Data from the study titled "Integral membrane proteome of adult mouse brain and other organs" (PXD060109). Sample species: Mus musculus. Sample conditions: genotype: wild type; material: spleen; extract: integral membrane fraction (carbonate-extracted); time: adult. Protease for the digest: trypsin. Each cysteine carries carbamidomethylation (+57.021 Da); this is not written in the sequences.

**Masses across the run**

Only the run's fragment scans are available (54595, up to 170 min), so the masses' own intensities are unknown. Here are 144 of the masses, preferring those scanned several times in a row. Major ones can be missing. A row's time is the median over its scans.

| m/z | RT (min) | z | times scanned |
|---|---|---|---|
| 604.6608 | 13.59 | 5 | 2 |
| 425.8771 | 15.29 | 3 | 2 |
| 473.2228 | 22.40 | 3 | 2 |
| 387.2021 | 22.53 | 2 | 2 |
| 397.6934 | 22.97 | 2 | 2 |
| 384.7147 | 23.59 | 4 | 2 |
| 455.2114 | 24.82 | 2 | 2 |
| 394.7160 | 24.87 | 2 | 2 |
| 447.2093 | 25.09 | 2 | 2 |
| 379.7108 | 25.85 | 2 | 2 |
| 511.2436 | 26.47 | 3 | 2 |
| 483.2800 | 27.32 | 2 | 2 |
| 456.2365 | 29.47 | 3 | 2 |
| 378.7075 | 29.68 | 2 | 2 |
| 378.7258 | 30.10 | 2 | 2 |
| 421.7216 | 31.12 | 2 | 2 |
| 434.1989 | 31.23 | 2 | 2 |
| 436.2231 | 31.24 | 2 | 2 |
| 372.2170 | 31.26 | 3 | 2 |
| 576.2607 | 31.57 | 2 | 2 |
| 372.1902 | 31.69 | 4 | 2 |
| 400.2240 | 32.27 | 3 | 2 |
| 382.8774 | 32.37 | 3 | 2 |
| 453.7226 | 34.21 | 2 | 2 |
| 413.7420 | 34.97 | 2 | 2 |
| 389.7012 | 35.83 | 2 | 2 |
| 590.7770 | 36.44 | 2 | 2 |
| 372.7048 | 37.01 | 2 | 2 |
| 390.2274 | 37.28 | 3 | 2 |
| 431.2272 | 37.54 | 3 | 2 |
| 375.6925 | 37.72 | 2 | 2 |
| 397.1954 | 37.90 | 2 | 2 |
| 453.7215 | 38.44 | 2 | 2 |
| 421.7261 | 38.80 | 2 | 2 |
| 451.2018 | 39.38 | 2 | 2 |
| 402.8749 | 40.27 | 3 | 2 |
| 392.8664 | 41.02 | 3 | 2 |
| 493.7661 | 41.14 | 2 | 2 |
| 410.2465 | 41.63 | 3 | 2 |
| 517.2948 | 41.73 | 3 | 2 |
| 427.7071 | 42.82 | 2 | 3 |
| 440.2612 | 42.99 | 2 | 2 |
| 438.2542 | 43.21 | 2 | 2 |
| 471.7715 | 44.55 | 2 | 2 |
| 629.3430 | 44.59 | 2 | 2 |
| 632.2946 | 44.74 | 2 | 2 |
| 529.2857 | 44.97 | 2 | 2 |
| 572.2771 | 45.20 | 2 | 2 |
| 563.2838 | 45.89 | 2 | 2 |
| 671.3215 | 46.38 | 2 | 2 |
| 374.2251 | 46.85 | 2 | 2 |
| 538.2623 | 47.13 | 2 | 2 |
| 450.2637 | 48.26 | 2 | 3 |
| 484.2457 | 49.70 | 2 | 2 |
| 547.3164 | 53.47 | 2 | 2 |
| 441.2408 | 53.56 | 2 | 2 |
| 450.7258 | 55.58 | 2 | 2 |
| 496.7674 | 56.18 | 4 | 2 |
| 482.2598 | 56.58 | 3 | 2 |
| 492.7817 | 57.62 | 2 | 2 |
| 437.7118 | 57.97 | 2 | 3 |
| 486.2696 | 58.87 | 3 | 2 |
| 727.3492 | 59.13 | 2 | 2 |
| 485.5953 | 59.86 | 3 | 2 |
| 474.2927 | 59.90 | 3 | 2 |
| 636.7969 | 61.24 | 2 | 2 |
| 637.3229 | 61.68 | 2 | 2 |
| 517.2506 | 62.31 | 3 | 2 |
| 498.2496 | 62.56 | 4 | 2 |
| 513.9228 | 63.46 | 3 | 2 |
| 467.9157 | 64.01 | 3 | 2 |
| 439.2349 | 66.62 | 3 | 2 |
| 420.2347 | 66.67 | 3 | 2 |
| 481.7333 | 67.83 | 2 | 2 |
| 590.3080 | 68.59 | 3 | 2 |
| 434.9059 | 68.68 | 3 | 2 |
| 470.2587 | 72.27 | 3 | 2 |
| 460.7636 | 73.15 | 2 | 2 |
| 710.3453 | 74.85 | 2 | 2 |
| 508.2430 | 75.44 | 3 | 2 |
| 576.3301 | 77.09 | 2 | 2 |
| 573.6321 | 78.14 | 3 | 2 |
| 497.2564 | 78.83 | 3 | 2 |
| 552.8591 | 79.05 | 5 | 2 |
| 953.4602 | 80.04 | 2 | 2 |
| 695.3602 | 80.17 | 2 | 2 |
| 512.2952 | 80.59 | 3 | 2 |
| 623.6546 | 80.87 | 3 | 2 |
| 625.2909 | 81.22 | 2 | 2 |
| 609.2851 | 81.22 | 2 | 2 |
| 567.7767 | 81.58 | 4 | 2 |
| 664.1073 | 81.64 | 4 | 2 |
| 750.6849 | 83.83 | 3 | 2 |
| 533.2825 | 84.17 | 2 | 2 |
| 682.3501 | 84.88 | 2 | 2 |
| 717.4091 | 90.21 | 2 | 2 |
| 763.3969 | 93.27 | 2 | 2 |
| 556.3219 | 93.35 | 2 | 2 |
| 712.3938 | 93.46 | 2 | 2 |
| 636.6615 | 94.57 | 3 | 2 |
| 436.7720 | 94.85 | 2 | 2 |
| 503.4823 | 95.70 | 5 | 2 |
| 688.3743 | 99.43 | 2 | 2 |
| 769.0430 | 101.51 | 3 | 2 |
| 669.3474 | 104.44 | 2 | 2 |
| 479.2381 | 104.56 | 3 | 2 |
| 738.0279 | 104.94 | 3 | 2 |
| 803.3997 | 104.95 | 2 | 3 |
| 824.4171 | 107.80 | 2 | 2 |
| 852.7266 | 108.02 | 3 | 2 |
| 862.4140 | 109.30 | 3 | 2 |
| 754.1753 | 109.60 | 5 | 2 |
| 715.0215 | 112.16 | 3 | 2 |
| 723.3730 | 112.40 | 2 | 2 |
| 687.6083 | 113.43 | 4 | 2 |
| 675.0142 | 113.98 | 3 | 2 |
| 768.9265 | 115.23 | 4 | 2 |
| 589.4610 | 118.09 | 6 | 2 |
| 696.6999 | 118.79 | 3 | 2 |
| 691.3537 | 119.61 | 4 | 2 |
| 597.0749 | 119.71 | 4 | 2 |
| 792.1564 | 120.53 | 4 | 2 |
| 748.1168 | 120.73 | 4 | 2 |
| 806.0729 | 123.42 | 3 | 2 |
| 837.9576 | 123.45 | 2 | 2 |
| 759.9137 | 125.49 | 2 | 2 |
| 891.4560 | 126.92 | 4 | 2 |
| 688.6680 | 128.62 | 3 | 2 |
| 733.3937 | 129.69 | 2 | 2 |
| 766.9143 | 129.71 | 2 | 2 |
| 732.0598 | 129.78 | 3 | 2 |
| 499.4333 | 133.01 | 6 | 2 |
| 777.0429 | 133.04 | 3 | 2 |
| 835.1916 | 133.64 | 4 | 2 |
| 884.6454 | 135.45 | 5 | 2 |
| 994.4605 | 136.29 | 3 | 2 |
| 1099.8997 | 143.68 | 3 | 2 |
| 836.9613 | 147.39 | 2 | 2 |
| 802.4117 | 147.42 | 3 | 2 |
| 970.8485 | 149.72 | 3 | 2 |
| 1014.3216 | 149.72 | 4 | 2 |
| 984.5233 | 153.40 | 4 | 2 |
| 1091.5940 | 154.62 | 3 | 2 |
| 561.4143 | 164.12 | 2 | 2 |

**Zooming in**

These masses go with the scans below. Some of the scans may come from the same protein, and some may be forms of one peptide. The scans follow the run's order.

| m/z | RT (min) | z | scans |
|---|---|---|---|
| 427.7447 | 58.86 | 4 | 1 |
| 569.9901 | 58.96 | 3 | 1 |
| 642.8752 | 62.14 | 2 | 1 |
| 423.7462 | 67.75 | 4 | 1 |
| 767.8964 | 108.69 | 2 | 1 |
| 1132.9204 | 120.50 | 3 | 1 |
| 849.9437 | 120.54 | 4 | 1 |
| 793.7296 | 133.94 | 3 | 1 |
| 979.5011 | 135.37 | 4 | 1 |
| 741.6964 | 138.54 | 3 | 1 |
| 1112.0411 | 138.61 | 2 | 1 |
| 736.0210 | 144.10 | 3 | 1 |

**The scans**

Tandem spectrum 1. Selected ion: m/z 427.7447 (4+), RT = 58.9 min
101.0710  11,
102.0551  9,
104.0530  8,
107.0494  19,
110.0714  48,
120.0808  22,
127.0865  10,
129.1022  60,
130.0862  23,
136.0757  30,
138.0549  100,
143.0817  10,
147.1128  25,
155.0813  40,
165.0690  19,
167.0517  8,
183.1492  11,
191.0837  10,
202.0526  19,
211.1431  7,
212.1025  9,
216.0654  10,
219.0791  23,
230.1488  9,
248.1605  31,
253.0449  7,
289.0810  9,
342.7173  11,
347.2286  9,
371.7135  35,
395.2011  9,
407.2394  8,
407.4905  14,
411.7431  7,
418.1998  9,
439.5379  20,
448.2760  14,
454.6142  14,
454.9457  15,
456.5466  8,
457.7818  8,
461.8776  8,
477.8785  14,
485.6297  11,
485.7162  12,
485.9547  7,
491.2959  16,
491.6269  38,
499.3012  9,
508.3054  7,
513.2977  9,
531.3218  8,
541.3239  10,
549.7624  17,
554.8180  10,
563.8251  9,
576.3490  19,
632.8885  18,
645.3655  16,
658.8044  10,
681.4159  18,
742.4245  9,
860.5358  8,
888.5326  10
Candidates, best first:
1. AM[Oxidation]QPILRPSIHTVTK [secure]
Ion assignments:
147.11  y1+ +K
248.16  y2+ +T
347.23  y3+ +V
448.28  y4+ +T
576.35  y10++
632.89  y11++ +I
681.42  y12++ +P
454.61  y12+++
219.08  b2+ +AM[Oxidation]
129.10  y1-H2O+
130.09  y1-NH3+
230.15  y2-H2O+
155.08  b2-CH4SO+
191.08  a2+
411.74  parent-CH4SO++++
101.07  imm. Q
104.05  imm. M
110.07  imm. H
454.95  y12+++ iso1

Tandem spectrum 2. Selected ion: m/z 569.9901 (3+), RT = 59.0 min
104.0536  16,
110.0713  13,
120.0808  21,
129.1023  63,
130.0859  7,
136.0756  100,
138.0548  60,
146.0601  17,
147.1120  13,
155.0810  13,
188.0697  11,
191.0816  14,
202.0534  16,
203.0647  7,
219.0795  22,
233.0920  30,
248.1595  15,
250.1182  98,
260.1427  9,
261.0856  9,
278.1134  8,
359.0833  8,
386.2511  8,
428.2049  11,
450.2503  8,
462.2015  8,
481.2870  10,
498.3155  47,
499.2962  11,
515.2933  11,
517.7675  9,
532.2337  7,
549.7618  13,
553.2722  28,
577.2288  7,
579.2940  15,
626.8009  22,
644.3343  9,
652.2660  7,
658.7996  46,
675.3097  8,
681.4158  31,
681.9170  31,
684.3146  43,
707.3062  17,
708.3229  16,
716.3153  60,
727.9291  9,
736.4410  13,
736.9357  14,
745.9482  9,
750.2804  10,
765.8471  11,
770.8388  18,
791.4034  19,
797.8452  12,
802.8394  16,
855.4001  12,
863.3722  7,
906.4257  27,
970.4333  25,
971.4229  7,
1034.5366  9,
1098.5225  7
The same neutral mass as scan 1, at another charge and at about the same time. Recurring here: that scan's b2+, y1+, y2+ and y12++.
Candidates, best first:
1. AM[Oxidation]QPILRPSIHTVTK [probable]
Ion assignments:
147.11  y1+ +K
248.16  y2+ +T
681.42  y12++
219.08  b2+ +AM[Oxidation]
129.10  y1-H2O+
130.09  y1-NH3+
736.44  y13-H2O++
736.94  y13-NH3++
155.08  b2-CH4SO+
191.08  a2+
104.05  imm. M
110.07  imm. H
681.92  y12++ iso1

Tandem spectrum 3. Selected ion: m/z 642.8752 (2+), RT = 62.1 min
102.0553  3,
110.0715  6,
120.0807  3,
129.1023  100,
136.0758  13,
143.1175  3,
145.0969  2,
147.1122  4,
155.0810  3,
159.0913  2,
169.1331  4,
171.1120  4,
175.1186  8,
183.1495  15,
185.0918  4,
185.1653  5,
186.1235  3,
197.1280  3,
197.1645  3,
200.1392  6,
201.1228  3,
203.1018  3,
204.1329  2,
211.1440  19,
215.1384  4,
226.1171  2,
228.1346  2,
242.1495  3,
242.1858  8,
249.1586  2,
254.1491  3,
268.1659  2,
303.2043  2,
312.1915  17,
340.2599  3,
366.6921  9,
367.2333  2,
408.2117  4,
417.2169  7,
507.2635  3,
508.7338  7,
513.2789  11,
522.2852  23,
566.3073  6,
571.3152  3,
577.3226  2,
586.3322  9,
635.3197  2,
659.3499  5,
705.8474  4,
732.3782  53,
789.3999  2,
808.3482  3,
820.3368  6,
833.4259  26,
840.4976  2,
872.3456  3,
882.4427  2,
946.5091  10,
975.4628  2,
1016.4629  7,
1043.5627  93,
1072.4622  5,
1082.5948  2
Candidates, best first:
1. IKPLTPQFQGR [secure]
Ion assignments:
175.12  y1+ +R
507.26  y4+ +FQG
635.32  y5+ +Q
732.38  y6+ +P
366.69  y6++
833.43  y7+ +T
417.22  y7++
946.51  y8+ +L
1043.56  y9+ +P
522.29  y9++
586.33  y10++ +K
242.19  b2+ +IK
408.21  y7-H2O++
513.28  y9-H2O++
577.32  y10-H2O++
183.15  internal PL-CO
197.13  internal LT-H2O
211.14  internal PL
215.14  internal LT
226.12  internal PQ
312.19  internal PLT
120.08  imm. F

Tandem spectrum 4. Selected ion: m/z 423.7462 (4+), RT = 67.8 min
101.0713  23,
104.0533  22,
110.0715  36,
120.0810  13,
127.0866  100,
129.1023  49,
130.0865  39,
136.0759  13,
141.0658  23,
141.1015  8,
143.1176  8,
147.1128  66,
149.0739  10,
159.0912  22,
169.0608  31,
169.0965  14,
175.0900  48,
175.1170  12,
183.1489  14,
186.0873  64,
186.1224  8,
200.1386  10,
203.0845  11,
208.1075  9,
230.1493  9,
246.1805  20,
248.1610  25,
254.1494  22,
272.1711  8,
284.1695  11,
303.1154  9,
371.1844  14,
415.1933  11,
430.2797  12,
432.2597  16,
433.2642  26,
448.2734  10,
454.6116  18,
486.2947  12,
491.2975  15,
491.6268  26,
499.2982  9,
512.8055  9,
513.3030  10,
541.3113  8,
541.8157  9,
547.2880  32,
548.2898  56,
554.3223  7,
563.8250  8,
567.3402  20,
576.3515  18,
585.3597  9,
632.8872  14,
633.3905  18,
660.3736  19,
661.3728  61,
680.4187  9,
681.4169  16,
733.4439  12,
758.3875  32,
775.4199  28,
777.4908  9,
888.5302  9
Against scan 2, this peptide measures about 15.99 Da lighter. Shared peaks include that scan's y1+, y2+ and y12++. Moved by the same mass: that scan's b2+ to 203.08.
Candidates, best first:
1. AMQPILRPSIHTVTK [secure]
Ion assignments:
147.11  y1+ +K
248.16  y2+ +T
448.27  y4+ +TV
576.35  y10++
632.89  y11++ +I
681.42  y12++ +P
454.61  y12+++
203.08  b2+ +AM
554.32  b10++
129.10  y1-H2O+
130.09  y1-NH3+
230.15  y2-H2O+
284.17  y5-H2O++
680.42  y6-H2O+
567.34  y10-H2O++
175.09  a2+
101.07  imm. Q
104.05  imm. M
110.07  imm. H
633.39  y11++ iso1

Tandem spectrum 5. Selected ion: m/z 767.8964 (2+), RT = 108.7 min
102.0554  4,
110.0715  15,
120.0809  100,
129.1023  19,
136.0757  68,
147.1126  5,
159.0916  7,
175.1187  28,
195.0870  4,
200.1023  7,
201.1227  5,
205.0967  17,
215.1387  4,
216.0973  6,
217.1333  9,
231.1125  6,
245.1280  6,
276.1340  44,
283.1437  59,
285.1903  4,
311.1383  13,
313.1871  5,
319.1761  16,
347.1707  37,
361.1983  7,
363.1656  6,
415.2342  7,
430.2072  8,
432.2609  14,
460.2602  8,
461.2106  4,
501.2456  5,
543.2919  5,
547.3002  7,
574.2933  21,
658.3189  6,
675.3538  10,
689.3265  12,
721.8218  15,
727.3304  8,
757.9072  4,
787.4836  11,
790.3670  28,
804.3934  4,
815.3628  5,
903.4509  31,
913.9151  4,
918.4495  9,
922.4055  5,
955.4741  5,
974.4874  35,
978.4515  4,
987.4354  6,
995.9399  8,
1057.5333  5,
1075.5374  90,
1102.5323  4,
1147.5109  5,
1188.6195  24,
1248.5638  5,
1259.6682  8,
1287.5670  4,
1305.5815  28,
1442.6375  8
Candidates, best first:
1. FGAAITALTDINGDR [secure]
Ion assignments:
175.12  y1+ +R
461.21  y4+ +NGD
574.29  y5+ +I
689.33  y6+ +D
790.37  y7+ +T
903.45  y8+ +L
974.49  y9+ +A
1075.54  y10+ +T
1259.67  y12+ +AI
205.10  b2+ +FG
276.13  b3+ +A
347.17  b4+ +A
1188.62  b12+
1057.53  y10-H2O+
543.29  b6-H2O+
319.18  a4+
200.10  internal GAA
215.14  internal IT
313.19  internal GAAI
120.08  imm. F
Likely also present: FYFTNWHGTNDNEQSVWR [z=3] - b2+ 311.14, y2+ 361.20, y4+ 547.30, y5+ 675.35, y6+ 804.39, y9+ 1147.51, y10+ 1248.56, y11+ 1305.58, y12+ 1442.64

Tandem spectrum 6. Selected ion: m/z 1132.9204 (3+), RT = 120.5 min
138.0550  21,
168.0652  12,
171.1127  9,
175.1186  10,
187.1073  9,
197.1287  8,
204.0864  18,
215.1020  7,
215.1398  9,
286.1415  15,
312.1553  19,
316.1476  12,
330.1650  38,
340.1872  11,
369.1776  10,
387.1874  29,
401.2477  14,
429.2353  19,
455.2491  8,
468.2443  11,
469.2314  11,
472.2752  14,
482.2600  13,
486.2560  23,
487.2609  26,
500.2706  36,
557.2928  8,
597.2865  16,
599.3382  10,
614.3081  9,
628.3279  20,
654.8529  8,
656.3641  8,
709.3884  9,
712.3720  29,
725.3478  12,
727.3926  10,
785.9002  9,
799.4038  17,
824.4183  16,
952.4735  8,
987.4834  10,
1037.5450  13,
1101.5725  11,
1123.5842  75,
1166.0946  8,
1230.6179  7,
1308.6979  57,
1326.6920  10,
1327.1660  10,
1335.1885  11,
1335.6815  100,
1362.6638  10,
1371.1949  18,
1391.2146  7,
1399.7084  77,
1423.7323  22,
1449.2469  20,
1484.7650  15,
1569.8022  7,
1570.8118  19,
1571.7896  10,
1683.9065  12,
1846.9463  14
Candidates, best first:
1. LTDVAVGAPLEEQGAVYIFN[Deamidated]GKPGGLSPQPSQR [secure]
Ion assignments:
175.12  y1+ +R
487.26  y4+ +PSQ
712.37  y6+ +PQ
799.40  y7+ +S
1123.58  y11+
1308.70  y13+ +GK
654.85  y13++
1423.73  y14+ +N[Deamidated]
1570.81  y15+ +F
785.90  y15++
1683.91  y16+ +I
1846.95  y17+ +Y
1037.55  y20++ +GAV
1101.57  y21++ +Q
1166.09  y22++ +E
1230.62  y23++ +E
1335.68  y25++ +PL
1371.19  y26++ +A
1399.71  y27++ +G
1449.25  y28++ +V
1484.77  y29++ +A
215.14  b2+ +LT
330.17  b3+ +D
429.24  b4+ +V
500.27  b5+ +A
599.34  b6+ +V
656.36  b7+ +G
727.39  b8+ +A
952.47  y9-NH3+
1326.69  y25-H2O++
1327.17  y25-NH3++
1391.21  y27-NH3++
197.13  b2-H2O+
312.16  b3-H2O+
482.26  b5-H2O+
709.39  b8-H2O+
472.28  a5+
171.11  internal VA
187.11  internal DV-CO
215.10  internal DV
286.14  internal DVA
316.15  internal TDV
340.19  internal PLE
387.19  internal TDVA
469.23  internal PLEE
597.29  internal PLEEQ

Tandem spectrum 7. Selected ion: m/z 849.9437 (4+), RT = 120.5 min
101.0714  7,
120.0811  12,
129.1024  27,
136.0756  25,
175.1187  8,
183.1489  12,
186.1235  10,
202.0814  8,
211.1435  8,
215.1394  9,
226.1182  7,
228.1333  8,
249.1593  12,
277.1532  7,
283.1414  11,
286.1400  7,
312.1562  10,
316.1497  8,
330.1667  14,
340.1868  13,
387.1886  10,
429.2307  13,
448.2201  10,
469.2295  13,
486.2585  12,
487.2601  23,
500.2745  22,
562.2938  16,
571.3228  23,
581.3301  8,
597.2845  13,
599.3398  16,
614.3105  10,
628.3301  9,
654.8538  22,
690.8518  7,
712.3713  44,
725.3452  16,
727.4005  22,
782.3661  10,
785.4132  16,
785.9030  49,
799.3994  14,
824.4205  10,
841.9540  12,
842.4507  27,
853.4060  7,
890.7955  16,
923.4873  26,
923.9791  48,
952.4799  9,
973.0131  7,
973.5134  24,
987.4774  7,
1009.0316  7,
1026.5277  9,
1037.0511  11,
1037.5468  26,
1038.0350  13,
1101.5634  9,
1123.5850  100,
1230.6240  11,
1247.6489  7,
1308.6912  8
The same neutral mass as scan 6, at another charge and at about the same time. Shared peaks include that scan's y7+, y11+, y13+, y13++, y15++, y20++, y21++ and y23++.
Candidates, best first:
1. LTDVAVGAPLEEQGAVYIFN[Deamidated]GKPGGLSPQPSQR [probable]
Ion assignments:
175.12  y1+ +R
487.26  y4+ +PSQ
712.37  y6+ +PQ
799.40  y7+ +S
1026.53  y10+ +GGL
1123.59  y11+ +P
562.29  y11++
1308.69  y13+ +GK
654.85  y13++
785.90  y15++ +FN[Deamidated]
842.45  y16++ +I
923.98  y17++ +Y
973.51  y18++ +V
1009.03  y19++ +A
1037.55  y20++ +G
1101.56  y21++ +Q
1230.62  y23++ +EE
890.80  y25+++ +PL
215.14  b2+ +LT
330.17  b3+ +D
429.23  b4+ +V
500.27  b5+ +A
599.34  b6+ +V
727.40  b8+ +GA
782.37  y7-NH3+
952.48  y9-NH3+
312.16  b3-H2O+
581.33  b6-H2O+
183.15  internal PL-CO
186.12  internal GK
211.14  internal PL
226.12  internal PQ
228.13  internal AVG
249.16  internal YI-CO
277.15  internal YI
286.14  internal DVA
316.15  internal TDV
340.19  internal PLE
387.19  internal TDVA
448.22  internal FN[Deamidated]GK
469.23  internal PLEE
597.28  internal PLEEQ
101.07  imm. Q
120.08  imm. F
136.08  imm. Y

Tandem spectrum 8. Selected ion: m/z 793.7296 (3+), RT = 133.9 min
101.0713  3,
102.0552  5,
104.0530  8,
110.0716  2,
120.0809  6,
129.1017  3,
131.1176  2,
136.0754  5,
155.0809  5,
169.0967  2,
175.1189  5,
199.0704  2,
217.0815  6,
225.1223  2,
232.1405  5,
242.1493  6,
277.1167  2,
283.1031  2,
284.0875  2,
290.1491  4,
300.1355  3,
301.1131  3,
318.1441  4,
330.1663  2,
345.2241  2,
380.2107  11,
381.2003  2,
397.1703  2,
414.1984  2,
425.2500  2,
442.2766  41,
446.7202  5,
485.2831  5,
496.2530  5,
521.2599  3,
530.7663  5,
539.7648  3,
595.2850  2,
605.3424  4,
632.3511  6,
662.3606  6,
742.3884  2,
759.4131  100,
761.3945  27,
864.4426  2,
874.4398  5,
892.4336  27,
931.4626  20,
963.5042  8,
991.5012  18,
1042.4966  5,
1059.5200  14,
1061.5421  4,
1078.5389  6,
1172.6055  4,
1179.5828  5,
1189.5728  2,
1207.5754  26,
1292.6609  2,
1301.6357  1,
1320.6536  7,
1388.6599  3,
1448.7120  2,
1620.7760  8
Candidates, best first:
1. RQSLFEMVSELQGDPGYPLGR [secure]
Ion assignments:
175.12  y1+ +R
232.14  y2+ +G
345.22  y3+ +L
442.28  y4+ +P
605.34  y5+ +Y
662.36  y6+ +G
759.41  y7+ +P
380.21  y7++
874.44  y8+ +D
931.46  y9+ +G
1059.52  y10+ +Q
1172.61  y11+ +L
1301.64  y12+ +E
485.28  b4+
632.35  b5+ +F
761.39  b6+ +E
381.20  b6++
892.43  b7+ +M
446.72  b7++
991.50  b8+ +V
496.25  b8++
1078.54  b9+ +S
539.76  b9++
1207.58  b10+ +E
1320.65  b11+ +L
1448.71  b12+ +Q
1620.78  b14+ +GD
425.25  y4-NH3+
742.39  y7-NH3+
1042.50  y10-NH3+
521.26  y10-H2O++
530.77  b9-H2O++
1189.57  b10-H2O+
595.29  b10-H2O++
864.44  a7+
963.50  a8+
1179.58  a10+
1292.66  a11+
155.08  internal PG
199.07  internal SE-H2O
217.08  internal SE
242.15  internal LQ
277.12  internal FE
301.11  internal QGD
318.14  internal PGY
330.17  internal SEL
414.20  internal LQGD
101.07  imm. Q
102.06  imm. E
104.05  imm. M
120.08  imm. F
136.08  imm. Y

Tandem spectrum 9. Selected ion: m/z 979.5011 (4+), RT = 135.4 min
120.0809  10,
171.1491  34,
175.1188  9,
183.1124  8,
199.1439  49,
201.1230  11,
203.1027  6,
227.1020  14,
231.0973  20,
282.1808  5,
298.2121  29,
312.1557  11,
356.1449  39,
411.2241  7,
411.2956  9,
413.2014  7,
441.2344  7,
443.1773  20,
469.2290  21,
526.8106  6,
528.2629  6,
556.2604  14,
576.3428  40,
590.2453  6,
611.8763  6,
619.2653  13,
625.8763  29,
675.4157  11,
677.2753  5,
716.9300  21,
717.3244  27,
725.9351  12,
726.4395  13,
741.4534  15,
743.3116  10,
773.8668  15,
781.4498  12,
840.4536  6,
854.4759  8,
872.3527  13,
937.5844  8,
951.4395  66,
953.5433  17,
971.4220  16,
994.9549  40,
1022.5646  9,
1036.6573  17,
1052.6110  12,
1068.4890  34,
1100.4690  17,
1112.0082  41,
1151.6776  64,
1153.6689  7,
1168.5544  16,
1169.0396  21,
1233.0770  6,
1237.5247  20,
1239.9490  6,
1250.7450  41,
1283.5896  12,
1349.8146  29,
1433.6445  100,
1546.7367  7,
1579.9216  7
Candidates, best first:
1. VVVLSSRPVVDVVTELSFSPEEIPVHEVECSYSAR [secure]
Ion assignments:
175.12  y1+ +R
743.31  y6+
872.35  y7+ +E
971.42  y8+ +V
1100.47  y9+ +E
1237.52  y10+ +H
619.27  y10++
1433.64  y12+ +PV
717.32  y12++
1546.74  y13+ +I
773.87  y13++
951.44  y16++ +PEE
994.95  y17++ +S
1068.49  y18++ +F
1112.01  y19++ +S
1168.55  y20++ +L
1233.08  y21++ +E
1283.59  y22++ +T
199.14  b2+ +VV
298.21  b3+ +V
411.30  b4+ +L
741.45  b7+ +SSR
937.58  b9+ +PV
1036.66  b10+ +V
1151.68  b11+ +D
576.34  b11++
1250.75  b12+ +V
625.88  b12++
1349.81  b13+ +V
675.42  b13++
725.94  b14++ +T
1579.92  b15+ +E
716.93  b14-H2O++
781.45  b15-H2O++
171.15  a2+
183.11  internal LS-H2O
201.12  internal LS
203.10  internal TE-CO
227.10  internal PE
231.10  internal TE
356.14  internal PEE
411.22  internal PVVD
443.18  internal SPEE
469.23  internal PEEI
120.08  imm. F
726.44  b14++ iso1

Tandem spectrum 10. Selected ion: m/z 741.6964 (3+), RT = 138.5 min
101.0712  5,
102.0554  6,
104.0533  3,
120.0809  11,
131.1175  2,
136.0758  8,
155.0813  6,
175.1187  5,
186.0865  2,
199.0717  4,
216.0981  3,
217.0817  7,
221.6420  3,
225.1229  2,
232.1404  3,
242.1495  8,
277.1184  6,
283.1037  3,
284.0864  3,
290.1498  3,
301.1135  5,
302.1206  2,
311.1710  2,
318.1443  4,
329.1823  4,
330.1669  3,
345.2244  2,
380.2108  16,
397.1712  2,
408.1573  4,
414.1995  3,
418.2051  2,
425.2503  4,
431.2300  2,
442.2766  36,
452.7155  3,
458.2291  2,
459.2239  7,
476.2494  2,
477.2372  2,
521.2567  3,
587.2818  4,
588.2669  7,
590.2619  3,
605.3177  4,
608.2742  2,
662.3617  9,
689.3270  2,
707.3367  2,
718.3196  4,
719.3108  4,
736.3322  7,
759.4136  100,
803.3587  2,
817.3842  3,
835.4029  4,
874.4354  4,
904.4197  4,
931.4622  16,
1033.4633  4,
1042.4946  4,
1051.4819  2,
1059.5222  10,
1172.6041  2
Compared with scan 8, this peptide measures about 156.10 Da lighter. Recurring here: scan 8's y4+, y6+, y7+, y7++, y8+, y9+, y10+ and y11+. Moved by the same mass: scan 8's b4+ to 329.18 (b3+ here), b5+ to 476.25 (b4+ here), b7+ to 736.33 (b6+ here), b8+ to 835.40 (b7+ here), b10+ to 1051.48 (b9+ here).
Candidates, best first:
1. QSLFEMVSELQGDPGYPLGR [secure]
Ion assignments:
175.12  y1+ +R
232.14  y2+ +G
345.22  y3+ +L
442.28  y4+ +P
221.64  y4++
662.36  y6+ +GY
759.41  y7+ +P
380.21  y7++
874.44  y8+ +D
931.46  y9+ +G
1059.52  y10+ +Q
1172.60  y11+ +L
216.10  b2+ +QS
329.18  b3+ +L
476.25  b4+ +F
736.33  b6+ +EM
835.40  b7+ +V
1051.48  b9+ +SE
425.25  y4-NH3+
1042.49  y10-NH3+
521.26  y10-H2O++
199.07  b2-NH3+
311.17  b3-H2O+
459.22  b4-NH3+
587.28  b5-H2O+
588.27  b5-NH3+
718.32  b6-H2O+
719.31  b6-NH3+
817.38  b7-H2O+
904.42  b8-H2O+
1033.46  b9-H2O+
101.07  a1+
155.08  internal PG
186.09  internal QG
217.08  internal SE
242.15  internal LQ
277.12  internal FE
301.11  internal QGD
318.14  internal PGY
330.17  internal SEL
408.16  internal FEM
414.20  internal LQGD
431.23  internal GYPL
477.24  internal SLFE
102.06  imm. E
104.05  imm. M
120.08  imm. F
136.08  imm. Y

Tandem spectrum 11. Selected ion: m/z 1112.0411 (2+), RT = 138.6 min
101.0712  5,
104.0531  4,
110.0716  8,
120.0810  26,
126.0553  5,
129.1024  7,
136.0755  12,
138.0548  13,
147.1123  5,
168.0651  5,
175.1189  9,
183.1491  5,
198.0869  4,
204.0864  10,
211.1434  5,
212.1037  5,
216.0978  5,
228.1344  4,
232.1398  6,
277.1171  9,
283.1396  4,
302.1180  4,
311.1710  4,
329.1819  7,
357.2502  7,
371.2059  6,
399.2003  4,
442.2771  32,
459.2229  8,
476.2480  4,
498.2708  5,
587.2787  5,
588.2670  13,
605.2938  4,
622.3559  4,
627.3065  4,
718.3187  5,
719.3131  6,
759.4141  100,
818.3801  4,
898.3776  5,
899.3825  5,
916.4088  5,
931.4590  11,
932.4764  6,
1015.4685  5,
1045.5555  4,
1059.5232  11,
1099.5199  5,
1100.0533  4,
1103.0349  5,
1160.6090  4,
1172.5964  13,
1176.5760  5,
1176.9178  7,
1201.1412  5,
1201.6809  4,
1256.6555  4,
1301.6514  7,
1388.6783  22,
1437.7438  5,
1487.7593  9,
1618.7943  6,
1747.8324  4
Same neutral mass as scan 10, at another charge and at about the same time. The peaks in common include that scan's b4+, y1+, y2+, y4+, y7+, y9+, y10+ and y11+.
Candidates, best first:
1. QSLFEMVSELQGDPGYPLGR [secure]
Ion assignments:
175.12  y1+ +R
232.14  y2+ +G
442.28  y4+ +PL
759.41  y7+ +PGY
931.46  y9+ +GD
1059.52  y10+ +Q
1172.60  y11+ +L
1301.65  y12+ +E
1388.68  y13+ +S
1487.76  y14+ +V
1618.79  y15+ +M
1747.83  y16+ +E
216.10  b2+ +QS
329.18  b3+ +L
476.25  b4+ +F
605.29  b5+ +E
198.09  b2-H2O+
311.17  b3-H2O+
459.22  b4-NH3+
587.28  b5-H2O+
588.27  b5-NH3+
718.32  b6-H2O+
719.31  b6-NH3+
818.38  b7-NH3+
101.07  a1+
1103.03  parent-H2O++
183.15  internal PL-CO
211.14  internal PL
277.12  internal FE
104.05  imm. M
120.08  imm. F
136.08  imm. Y

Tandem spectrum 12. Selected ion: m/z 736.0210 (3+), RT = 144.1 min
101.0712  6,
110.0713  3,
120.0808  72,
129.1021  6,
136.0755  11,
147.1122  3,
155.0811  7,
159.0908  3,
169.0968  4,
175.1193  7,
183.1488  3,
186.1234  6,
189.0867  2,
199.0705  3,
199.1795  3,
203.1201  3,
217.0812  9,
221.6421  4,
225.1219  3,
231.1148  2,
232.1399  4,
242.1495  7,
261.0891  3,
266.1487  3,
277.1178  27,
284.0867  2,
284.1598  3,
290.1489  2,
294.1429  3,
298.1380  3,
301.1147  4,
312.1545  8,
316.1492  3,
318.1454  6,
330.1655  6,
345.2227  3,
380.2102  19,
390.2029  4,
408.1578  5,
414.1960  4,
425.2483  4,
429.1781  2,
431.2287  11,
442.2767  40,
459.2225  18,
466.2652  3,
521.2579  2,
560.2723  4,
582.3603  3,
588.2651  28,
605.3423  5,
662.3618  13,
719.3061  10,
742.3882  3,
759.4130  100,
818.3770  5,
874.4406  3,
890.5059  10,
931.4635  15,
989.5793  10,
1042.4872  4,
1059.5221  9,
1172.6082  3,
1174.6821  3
Against scan 10, this peptide measures about 17.03 Da lighter. Recurring here: that scan's y4++, y6+, y7+, y7++, y8+, y9+, y10+ and y11+. Moved by the same mass: scan 10's b2+ to 199.07, b3+ to 312.15, b4+ to 459.22, b6+ to 719.31, b7+ to 818.38.
Candidates, best first:
1. [Gln->pyro-Glu]-QSLFEMVSELQGDPGYPLGR [secure]
Ion assignments:
175.12  y1+ +R
232.14  y2+ +G
345.22  y3+ +L
442.28  y4+ +P
221.64  y4++
605.34  y5+ +Y
662.36  y6+ +G
759.41  y7+ +P
380.21  y7++
874.44  y8+ +D
931.46  y9+ +G
1059.52  y10+ +Q
1172.61  y11+ +L
199.07  b2+ +[Gln->pyro-Glu]-QS
312.15  b3+ +L
459.22  b4+ +F
588.27  b5+ +E
719.31  b6+ +M
818.38  b7+ +V
425.25  y4-NH3+
742.39  y7-NH3+
1042.49  y10-NH3+
521.26  y10-H2O++
294.14  b3-H2O+
284.16  a3+
431.23  a4+
560.27  a5+
155.08  internal PG
189.09  internal SE-CO
203.12  internal MV-CO
217.08  internal SE
231.11  internal MV
242.15  internal LQ
261.09  internal EM
277.12  internal FE
298.14  internal VSE-H2O
301.11  internal QGD
316.15  internal VSE
318.15  internal MVS
330.17  internal SEL
390.20  internal LFE
408.16  internal FEM
414.20  internal LQGD
101.07  imm. Q
120.08  imm. F
136.08  imm. Y

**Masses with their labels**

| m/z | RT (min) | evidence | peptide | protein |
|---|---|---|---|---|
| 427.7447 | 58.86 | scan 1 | AM[Oxidation]QPILRPSIHTVTK | Itgal |
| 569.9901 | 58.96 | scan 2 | AM[Oxidation]QPILRPSIHTVTK | Itgal |
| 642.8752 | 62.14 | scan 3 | IKPLTPQFQGR | Itgal |
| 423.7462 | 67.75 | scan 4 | AMQPILRPSIHTVTK | Itgal |
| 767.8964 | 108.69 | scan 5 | FGAAITALTDINGDR | Itgal |
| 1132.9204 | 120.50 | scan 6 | LTDVAVGAPLEEQGAVYIFN[Deamidated]GKPGGLSPQPSQR | Itgal |
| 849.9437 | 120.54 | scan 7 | LTDVAVGAPLEEQGAVYIFN[Deamidated]GKPGGLSPQPSQR | Itgal |
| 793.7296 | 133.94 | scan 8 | RQSLFEMVSELQGDPGYPLGR | Itgal |
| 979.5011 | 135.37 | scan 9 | VVVLSSRPVVDVVTELSFSPEEIPVHEVECSYSAR | Itgal |
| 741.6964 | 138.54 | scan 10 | QSLFEMVSELQGDPGYPLGR | Itgal |
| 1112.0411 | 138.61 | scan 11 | QSLFEMVSELQGDPGYPLGR | Itgal |
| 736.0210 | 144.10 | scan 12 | [Gln->pyro-Glu]-QSLFEMVSELQGDPGYPLGR | Itgal |

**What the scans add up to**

- Scans 1, 2, 3, 4, 5, 6, 7, 8, 9, 10, 11 and 12: 7 peptides of Integrin alpha-L (Itgal, P24063). These scans cover residues 498-566, 605-639, 654-664 and 746-760 of its 1162 residues.